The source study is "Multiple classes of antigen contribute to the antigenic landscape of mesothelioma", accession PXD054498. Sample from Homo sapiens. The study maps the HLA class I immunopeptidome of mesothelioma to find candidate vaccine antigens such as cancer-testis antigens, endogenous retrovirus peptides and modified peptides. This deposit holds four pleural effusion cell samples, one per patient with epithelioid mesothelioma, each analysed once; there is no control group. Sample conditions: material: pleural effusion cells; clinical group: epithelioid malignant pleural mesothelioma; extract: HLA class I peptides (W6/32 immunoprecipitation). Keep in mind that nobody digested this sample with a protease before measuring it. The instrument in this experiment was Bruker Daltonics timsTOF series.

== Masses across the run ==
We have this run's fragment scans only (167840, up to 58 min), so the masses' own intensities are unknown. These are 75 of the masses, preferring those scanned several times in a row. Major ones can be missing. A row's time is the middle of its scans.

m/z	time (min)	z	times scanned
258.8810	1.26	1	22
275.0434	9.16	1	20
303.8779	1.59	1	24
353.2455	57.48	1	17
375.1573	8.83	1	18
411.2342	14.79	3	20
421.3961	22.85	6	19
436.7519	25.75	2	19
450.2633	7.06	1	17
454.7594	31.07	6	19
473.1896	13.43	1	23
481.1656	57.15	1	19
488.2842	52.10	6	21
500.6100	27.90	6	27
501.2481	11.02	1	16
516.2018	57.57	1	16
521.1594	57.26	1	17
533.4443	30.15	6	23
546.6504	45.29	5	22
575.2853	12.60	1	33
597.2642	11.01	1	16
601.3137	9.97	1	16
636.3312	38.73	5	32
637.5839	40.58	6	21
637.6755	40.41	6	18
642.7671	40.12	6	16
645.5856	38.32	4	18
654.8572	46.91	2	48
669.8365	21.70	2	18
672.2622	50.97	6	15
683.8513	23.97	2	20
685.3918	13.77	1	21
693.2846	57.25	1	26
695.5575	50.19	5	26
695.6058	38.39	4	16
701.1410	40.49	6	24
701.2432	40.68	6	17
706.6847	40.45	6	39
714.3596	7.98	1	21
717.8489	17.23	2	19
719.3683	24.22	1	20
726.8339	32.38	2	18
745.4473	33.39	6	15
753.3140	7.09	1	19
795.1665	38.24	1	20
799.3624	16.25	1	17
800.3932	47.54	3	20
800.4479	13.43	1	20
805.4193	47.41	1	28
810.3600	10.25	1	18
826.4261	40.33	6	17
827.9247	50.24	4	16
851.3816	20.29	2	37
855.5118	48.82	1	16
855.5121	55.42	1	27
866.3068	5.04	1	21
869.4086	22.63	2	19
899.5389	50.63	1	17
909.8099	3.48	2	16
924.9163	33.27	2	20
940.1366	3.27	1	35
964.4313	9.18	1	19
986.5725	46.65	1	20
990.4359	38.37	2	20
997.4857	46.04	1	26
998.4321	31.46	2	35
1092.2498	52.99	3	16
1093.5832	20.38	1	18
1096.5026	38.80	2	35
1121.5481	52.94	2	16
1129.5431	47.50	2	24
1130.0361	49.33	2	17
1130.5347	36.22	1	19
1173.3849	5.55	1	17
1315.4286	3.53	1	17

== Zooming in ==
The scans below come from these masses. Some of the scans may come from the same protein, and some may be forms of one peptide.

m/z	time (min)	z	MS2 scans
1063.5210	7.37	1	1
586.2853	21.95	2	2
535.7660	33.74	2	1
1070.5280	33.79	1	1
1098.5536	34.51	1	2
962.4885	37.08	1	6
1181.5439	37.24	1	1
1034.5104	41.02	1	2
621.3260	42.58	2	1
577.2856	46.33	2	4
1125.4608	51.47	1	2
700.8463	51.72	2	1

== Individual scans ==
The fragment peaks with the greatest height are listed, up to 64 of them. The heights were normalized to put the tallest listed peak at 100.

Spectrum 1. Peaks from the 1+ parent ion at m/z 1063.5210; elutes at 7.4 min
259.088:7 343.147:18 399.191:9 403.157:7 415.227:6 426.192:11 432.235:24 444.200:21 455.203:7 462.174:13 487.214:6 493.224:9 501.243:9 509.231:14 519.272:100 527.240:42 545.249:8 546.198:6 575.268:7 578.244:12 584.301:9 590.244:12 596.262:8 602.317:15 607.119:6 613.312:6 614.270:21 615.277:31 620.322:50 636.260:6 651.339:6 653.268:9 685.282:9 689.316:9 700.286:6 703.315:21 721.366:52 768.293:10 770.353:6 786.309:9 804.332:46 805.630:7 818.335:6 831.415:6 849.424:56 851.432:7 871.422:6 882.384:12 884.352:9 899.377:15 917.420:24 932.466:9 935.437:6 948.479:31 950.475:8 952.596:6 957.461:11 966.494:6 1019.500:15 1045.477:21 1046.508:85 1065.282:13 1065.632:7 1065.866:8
Suggested sequence: DVQTTSGDLK (99%)
Peak identities: 432.235 (y4), 519.272 (y5 +S), 620.322 (y6 +T), 721.366 (y7 +T), 849.424 (y8 +Q), 948.479 (y9 +V), 343.147 (b3 +DVQ), 444.200 (b4 +T), 545.249 (b5 +T), 689.316 (b7 +SG), 804.332 (b8 +D), 917.420 (b9 +L), 602.317 (y6-18), 831.415 (y8-18), 527.240 (b5-18), 614.270 (b6-18), 786.309 (b8-18), 899.377 (b9-18), 1045.477 (prec-18), 1046.508 (prec-17)

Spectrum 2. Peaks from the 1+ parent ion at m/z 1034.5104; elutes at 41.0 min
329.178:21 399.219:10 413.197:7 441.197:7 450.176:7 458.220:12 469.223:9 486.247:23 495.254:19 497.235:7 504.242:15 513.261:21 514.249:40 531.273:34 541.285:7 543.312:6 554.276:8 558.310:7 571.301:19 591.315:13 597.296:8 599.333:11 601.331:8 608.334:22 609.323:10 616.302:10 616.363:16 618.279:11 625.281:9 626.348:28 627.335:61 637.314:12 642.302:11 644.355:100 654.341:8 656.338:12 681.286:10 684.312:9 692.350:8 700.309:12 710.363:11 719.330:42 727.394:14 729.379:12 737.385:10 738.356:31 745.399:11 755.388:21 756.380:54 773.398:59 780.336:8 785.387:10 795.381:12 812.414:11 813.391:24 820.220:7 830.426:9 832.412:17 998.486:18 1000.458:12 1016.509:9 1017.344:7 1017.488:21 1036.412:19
Suggested sequence: TTITNLEGW (99%)
Peak identities: 504.242 (y4), 618.279 (y5 +N), 719.330 (y6 +T), 832.412 (y7 +I), 531.273 (b5), 644.355 (b6 +L), 773.398 (b7 +E), 830.426 (b8 +G), 399.219 (b4-18), 513.261 (b5-18), 514.249 (b5-17), 626.348 (b6-18), 627.335 (b6-17), 755.388 (b7-18), 812.414 (b8-18), 813.391 (b8-17), 616.363 (a6), 745.399 (a7), 1017.488 (prec-17), 329.178 (int. ITN), 458.220 (int. TNLE)

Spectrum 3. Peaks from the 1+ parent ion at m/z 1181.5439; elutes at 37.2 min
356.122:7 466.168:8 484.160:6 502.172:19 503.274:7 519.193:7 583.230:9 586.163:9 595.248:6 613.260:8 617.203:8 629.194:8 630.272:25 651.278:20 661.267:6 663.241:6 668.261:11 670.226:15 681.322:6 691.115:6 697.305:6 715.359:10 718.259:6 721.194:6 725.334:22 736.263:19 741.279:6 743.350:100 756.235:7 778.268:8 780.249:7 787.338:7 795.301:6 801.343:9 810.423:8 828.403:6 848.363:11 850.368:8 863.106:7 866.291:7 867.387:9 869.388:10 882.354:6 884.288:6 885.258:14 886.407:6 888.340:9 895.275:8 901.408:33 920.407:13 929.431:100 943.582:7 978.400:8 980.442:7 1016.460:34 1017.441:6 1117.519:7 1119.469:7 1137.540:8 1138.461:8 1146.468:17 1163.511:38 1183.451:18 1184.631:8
Suggested sequence: EENEKLWSF (99%)
Peak identities: 502.172 (b4), 630.272 (b5 +K), 743.350 (b6 +L), 929.431 (b7 +W), 1016.460 (b8 +S), 484.160 (b4-18), 725.334 (b6-18), 715.359 (a6), 1163.511 (prec-18)

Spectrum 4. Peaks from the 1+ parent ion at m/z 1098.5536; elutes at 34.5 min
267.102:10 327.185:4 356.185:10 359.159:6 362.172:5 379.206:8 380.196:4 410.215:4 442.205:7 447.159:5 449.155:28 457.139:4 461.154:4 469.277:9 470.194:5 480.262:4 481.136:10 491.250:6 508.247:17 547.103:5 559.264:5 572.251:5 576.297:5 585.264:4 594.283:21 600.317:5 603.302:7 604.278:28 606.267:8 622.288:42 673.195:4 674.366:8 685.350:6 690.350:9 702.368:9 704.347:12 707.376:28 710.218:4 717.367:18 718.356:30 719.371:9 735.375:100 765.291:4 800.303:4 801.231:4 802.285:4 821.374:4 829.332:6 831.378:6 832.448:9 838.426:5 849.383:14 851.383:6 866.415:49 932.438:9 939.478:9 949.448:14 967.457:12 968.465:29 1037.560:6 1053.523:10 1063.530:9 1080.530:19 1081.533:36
Suggested sequence: EHIQNIMTL (99%)
Peak identities: 719.371 (y6), 832.448 (y7 +I), 267.102 (b2 +EH), 380.196 (b3 +I), 508.247 (b4 +Q), 622.288 (b5 +N), 735.375 (b6 +I), 866.415 (b7 +M), 967.457 (b8 +T), 604.278 (b5-18), 717.367 (b6-18), 718.356 (b6-17), 849.383 (b7-17), 949.448 (b8-18), 707.376 (a6), 838.426 (a7), 1080.530 (prec-18), 1081.533 (prec-17), 356.185 (int. IQN), 379.206 (int. HIQ), 469.277 (int. IQNI)

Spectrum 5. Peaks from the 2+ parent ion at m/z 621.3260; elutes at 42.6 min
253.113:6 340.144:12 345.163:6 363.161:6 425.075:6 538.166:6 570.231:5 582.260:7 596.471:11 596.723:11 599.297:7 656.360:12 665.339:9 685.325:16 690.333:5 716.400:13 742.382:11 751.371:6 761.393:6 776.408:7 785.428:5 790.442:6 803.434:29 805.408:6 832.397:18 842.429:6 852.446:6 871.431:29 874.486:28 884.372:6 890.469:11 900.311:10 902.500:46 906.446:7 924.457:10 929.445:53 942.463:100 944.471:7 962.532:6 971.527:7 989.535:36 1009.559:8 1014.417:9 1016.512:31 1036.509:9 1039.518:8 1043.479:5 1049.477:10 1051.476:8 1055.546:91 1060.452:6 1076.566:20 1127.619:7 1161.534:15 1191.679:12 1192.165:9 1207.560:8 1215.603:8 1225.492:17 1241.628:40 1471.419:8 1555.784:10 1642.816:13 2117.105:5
Suggested sequence: SVIAERFVSSF (99%)
Peak identities: 253.113 (y2 +SF), 340.144 (y3 +S), 742.382 (y6 +RFV), 871.431 (y7 +E), 942.463 (y8 +A), 1055.546 (y9 +I), 656.360 (b6), 803.434 (b7 +F), 902.500 (b8 +V), 989.535 (b9 +S), 1076.566 (b10 +S), 924.457 (y8-18), 785.428 (b7-18), 971.527 (b9-18), 1241.628 (prec)

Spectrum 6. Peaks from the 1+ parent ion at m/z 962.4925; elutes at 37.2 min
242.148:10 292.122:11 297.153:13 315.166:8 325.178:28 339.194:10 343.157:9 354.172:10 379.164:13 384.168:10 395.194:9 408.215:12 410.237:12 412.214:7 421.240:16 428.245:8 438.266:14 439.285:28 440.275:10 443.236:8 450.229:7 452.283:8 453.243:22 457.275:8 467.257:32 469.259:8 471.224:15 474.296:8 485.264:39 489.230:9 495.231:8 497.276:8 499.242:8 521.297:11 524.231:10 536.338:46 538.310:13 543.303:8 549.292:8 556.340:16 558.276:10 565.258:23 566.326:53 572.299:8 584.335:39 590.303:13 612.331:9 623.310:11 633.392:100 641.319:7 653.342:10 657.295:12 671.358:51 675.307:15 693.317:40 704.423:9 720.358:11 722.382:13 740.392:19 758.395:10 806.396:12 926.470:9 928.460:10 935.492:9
Suggested sequence: GVIQSVSSW (99%)
Peak identities: 292.122 (y2 +SW), 379.164 (y3 +S), 565.258 (y5 +SV), 693.317 (y6 +Q), 806.396 (y7 +I), 485.264 (b5), 584.335 (b6 +V), 671.358 (b7 +S), 758.395 (b8 +S), 675.307 (y6-18), 467.257 (b5-18), 566.326 (b6-18), 653.342 (b7-18), 740.392 (b8-18), 457.275 (a5), 556.340 (a6), 297.153 (int. QSV-18), 315.166 (int. QSV), 428.245 (int. VIQS)

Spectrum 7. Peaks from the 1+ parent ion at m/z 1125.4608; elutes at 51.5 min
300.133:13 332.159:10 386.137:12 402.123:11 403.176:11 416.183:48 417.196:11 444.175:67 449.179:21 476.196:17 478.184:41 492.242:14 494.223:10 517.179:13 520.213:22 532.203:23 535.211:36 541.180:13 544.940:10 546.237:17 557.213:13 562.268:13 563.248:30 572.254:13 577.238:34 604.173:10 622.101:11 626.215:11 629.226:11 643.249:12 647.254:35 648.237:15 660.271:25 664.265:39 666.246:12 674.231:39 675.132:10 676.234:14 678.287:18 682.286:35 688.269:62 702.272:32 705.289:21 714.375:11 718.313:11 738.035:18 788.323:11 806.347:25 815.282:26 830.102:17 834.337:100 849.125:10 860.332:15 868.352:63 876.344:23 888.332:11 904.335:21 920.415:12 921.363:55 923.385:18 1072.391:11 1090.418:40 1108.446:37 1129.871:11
Suggested sequence: DAAWFNESW (99%)
Peak identities: 535.211 (y4), 682.286 (y5 +F), 868.352 (y6 +W), 444.175 (b4), 705.289 (b6 +FN), 834.337 (b7 +E), 921.363 (b8 +S), 664.265 (y5-18), 688.269 (b6-17), 904.335 (b8-17), 416.183 (a4), 806.347 (a7), 1108.446 (prec-17), 478.184 (int. FNES), 577.238 (int. WFNE)

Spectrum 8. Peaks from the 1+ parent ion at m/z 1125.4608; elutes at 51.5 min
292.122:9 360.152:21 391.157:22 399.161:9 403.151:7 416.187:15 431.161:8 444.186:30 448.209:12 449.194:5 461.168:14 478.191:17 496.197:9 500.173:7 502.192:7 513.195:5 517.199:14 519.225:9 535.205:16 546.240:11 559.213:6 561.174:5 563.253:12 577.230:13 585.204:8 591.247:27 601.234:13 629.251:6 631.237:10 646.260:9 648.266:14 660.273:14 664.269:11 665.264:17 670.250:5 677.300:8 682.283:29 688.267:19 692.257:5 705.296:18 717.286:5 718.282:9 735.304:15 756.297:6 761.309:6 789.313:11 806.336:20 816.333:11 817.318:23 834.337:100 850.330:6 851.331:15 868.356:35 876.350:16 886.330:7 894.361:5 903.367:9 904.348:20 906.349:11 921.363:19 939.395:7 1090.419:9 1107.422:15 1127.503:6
The same precursor as scan 7 and at about the same time. Recurring here: scan 7's b4, b6, b7, b8, y4, y5 and y6.
Suggested sequence: DAAWFNESW (99%)
Peak identities: 292.122 (y2 +SW), 535.205 (y4 +NE), 682.283 (y5 +F), 868.356 (y6 +W), 939.395 (y7 +A), 444.186 (b4), 591.247 (b5 +F), 705.296 (b6 +N), 834.337 (b7 +E), 921.363 (b8 +S), 517.199 (y4-18), 664.269 (y5-18), 665.264 (y5-17), 850.330 (y6-18), 851.331 (y6-17), 688.267 (b6-17), 816.333 (b7-18), 817.318 (b7-17), 903.367 (b8-18), 904.348 (b8-17), 416.187 (a4), 563.253 (a5), 677.300 (a6), 806.336 (a7), 1107.422 (prec-18), 391.157 (int. FNE), 478.191 (int. FNES), 519.225 (int. AWFN), 577.230 (int. WFNE)

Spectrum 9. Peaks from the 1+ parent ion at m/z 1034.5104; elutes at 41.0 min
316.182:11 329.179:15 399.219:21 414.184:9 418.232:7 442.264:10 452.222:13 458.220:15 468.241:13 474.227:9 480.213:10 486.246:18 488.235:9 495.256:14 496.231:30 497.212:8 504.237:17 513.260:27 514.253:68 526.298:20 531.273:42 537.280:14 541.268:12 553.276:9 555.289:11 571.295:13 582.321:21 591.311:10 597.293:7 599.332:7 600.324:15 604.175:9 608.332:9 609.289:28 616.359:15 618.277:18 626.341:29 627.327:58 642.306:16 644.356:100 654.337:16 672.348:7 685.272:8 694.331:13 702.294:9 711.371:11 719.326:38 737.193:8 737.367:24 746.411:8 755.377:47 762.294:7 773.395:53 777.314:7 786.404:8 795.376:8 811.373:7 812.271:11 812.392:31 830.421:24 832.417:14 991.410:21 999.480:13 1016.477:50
The same precursor as scan 2 and at about the same time. Recurring here: scan 2's b5, b6, b7, b8, y4, y5, y6 and y7.
Suggested sequence: TTITNLEGW (99%)
Peak identities: 504.237 (y4), 618.277 (y5 +N), 719.326 (y6 +T), 832.417 (y7 +I), 316.182 (b3 +TTI), 531.273 (b5 +TN), 644.356 (b6 +L), 773.395 (b7 +E), 830.421 (b8 +G), 702.294 (y6-17), 399.219 (b4-18), 513.260 (b5-18), 514.253 (b5-17), 626.341 (b6-18), 627.327 (b6-17), 755.377 (b7-18), 812.392 (b8-18), 616.359 (a6), 1016.477 (prec-18), 329.179 (int. ITN), 442.264 (int. ITNL), 458.220 (int. TNLE)

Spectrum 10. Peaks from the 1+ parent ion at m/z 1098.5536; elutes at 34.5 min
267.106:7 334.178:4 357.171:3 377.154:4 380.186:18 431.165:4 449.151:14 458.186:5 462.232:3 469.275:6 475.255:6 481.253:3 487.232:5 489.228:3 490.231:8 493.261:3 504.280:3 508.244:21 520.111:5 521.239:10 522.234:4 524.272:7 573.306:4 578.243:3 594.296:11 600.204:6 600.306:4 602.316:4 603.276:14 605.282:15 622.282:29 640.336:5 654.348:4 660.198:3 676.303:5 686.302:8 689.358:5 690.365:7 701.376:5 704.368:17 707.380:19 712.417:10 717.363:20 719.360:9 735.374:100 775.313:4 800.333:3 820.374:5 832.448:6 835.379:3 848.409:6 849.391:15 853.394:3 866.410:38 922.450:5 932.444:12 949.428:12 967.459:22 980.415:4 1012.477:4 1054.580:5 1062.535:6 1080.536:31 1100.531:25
Same precursor as scan 4 and at about the same time. Shared peaks include that scan's b3, b4, b5, b6, b7, b8, y6 and y7.
Suggested sequence: EHIQNIMTL (99%)
Peak identities: 719.360 (y6), 832.448 (y7 +I), 267.106 (b2 +EH), 380.186 (b3 +I), 508.244 (b4 +Q), 622.282 (b5 +N), 735.374 (b6 +I), 866.410 (b7 +M), 967.459 (b8 +T), 573.306 (y5-18), 490.231 (b4-18), 717.363 (b6-18), 848.409 (b7-18), 849.391 (b7-17), 949.428 (b8-18), 594.296 (a5), 707.380 (a6), 1080.536 (prec-18), 469.275 (int. IQNI), 487.232 (int. QNIM)

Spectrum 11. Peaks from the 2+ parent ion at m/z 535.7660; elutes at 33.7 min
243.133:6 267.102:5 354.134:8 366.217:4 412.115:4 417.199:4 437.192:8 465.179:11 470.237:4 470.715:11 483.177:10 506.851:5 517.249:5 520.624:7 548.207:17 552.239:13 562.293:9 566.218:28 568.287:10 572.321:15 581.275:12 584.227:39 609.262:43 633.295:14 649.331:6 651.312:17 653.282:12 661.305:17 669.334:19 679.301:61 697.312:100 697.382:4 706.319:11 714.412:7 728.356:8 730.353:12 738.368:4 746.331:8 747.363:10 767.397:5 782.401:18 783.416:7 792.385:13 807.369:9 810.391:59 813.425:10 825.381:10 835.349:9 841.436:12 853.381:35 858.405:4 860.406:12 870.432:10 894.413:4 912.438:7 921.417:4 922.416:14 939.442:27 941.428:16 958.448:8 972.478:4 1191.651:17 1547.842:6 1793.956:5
Suggested sequence: EHSETIIEL (99%)
Peak identities: 267.102 (b2 +EH), 354.134 (b3 +S), 483.177 (b4 +E), 584.227 (b5 +T), 697.312 (b6 +I), 810.391 (b7 +I), 939.442 (b8 +E), 470.237 (b8(2+)), 243.133 (y2-18), 465.179 (b4-18), 566.218 (b5-18), 679.301 (b6-18), 792.385 (b7-18), 921.417 (b8-18), 782.401 (a7), 783.416 (a7 M+1)

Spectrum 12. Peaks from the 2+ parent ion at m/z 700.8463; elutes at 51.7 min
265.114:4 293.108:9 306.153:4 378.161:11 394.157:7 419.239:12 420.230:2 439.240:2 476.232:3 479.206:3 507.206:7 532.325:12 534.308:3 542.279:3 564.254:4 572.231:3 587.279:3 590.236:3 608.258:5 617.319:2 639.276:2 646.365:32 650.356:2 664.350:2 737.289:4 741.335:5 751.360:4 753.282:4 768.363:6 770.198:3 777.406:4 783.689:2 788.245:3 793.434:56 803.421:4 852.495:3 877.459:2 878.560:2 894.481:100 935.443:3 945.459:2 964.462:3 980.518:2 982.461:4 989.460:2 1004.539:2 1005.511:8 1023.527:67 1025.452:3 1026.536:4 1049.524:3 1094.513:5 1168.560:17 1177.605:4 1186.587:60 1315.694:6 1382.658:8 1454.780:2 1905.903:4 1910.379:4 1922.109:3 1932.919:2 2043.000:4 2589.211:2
Suggested sequence: DVYETFNIIMR (99%)
Peak identities: 306.153 (y2 +MR), 419.239 (y3 +I), 532.325 (y4 +I), 646.365 (y5 +N), 793.434 (y6 +F), 894.481 (y7 +T), 1023.527 (y8 +E), 1186.587 (y9 +Y), 378.161 (b3 +DVY), 507.206 (b4 +E), 608.258 (b5 +T), 982.461 (b8 +FNI), 877.459 (y7-17), 439.240 (y7-17(2+)), 1005.511 (y8-18), 1168.560 (y9-18), 590.236 (b5-18), 479.206 (a4), 265.114 (int. YE-28), 293.108 (int. YE), 394.157 (int. YET)

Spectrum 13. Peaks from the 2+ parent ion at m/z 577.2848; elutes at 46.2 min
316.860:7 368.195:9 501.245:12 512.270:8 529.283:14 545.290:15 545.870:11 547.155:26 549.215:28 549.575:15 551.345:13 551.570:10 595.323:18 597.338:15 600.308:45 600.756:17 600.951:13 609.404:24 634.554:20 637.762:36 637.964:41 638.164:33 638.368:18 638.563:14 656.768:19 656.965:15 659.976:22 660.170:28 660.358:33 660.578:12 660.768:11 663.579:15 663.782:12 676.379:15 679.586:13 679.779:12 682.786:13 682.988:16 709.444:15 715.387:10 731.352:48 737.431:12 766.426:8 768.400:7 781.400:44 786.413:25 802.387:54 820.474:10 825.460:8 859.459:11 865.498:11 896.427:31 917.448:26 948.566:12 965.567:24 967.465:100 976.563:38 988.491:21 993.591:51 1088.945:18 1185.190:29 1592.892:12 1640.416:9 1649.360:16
Suggested sequence: SVADWKVMAF (99%)
Peak identities: 595.323 (y5), 781.400 (y6 +W), 896.427 (y7 +D), 967.465 (y8 +A), 786.413 (b7), 917.448 (b8 +M), 988.491 (b9 +A), 768.400 (b7-18), 501.245 (int. ADWK), 545.290 (int. WKVM)

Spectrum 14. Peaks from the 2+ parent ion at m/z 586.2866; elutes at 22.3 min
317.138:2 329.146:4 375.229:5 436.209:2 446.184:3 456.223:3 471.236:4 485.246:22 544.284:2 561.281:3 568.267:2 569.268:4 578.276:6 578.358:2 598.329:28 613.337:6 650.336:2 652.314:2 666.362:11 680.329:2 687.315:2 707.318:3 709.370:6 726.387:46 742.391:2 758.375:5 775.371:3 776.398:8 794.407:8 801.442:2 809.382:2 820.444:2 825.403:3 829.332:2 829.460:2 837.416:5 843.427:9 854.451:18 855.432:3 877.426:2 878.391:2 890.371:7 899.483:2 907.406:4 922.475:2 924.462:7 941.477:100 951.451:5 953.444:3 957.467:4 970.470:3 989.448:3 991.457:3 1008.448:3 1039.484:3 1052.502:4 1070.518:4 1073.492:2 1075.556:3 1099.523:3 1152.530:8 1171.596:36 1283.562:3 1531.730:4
Suggested sequence: TESQQIRYF (99%)
Peak identities: 329.146 (y2 +YF), 485.246 (y3 +R), 598.329 (y4 +I), 726.387 (y5 +Q), 854.451 (y6 +Q), 941.477 (y7 +S), 471.236 (y7(2+)), 1070.518 (y8 +E), 446.184 (b4), 843.427 (b7 +QIR), 837.416 (y6-17), 1052.502 (y8-18)

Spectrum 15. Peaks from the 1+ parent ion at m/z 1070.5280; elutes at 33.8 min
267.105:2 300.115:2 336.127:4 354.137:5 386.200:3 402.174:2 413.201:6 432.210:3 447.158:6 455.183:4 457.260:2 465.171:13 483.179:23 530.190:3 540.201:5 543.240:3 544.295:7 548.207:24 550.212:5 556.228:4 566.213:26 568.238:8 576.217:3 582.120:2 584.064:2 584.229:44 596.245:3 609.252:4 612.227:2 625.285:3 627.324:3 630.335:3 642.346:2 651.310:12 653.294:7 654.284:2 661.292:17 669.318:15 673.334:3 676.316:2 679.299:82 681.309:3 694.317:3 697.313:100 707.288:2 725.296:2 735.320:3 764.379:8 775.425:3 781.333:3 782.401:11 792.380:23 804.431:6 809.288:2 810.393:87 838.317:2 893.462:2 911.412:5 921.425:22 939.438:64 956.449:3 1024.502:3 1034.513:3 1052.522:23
The same neutral mass as scan 11, at another charge and at about the same time. Recurring here: that scan's b2, b3, b4, b5, b6, b7 and b8.
Suggested sequence: EHSETIIEL (99%)
Peak identities: 804.431 (y7), 267.105 (b2 +EH), 354.137 (b3 +S), 483.179 (b4 +E), 584.229 (b5 +T), 697.313 (b6 +I), 810.393 (b7 +I), 939.438 (b8 +E), 465.171 (b4-18), 566.213 (b5-18), 679.299 (b6-18), 792.380 (b7-18), 921.425 (b8-18), 455.183 (a4), 556.228 (a5), 669.318 (a6), 782.401 (a7), 1052.522 (prec-18), 457.260 (int. ETII)

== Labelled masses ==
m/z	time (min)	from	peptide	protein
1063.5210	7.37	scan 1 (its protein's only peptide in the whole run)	DVQTTSGDLK	MTNAP1 (rests on one peptide)
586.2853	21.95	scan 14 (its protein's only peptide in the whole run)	TESQQIRYF	ATP13A3 (rests on one peptide)
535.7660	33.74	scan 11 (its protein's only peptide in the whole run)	EHSETIIEL	CCDC88A (rests on one peptide)
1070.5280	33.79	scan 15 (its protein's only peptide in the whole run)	EHSETIIEL	CCDC88A (rests on one peptide)
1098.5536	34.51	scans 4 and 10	EHIQNIMTL	HOOK1
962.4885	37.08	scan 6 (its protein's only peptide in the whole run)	GVIQSVSSW	ARK2N (rests on one peptide)
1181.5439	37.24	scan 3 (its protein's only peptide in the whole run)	EENEKLWSF	CRLF3 (rests on one peptide)
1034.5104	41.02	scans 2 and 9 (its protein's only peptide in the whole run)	TTITNLEGW	ZSWIM5 (rests on one peptide)
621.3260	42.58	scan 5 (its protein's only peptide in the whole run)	SVIAERFVSSF	PLEKHG3 (rests on one peptide)
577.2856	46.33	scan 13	SVADWKVMAF	EIF2AK3
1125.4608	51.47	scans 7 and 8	DAAWFNESW	HOOK1
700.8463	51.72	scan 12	DVYETFNIIMR	AQR

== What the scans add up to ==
- Scans 4, 7, 8 and 10: 2 peptides of Protein Hook homolog 1 (HOOK1, Q9UJC3). These scans cover residues 51-59 and 136-144 of its 728 residues.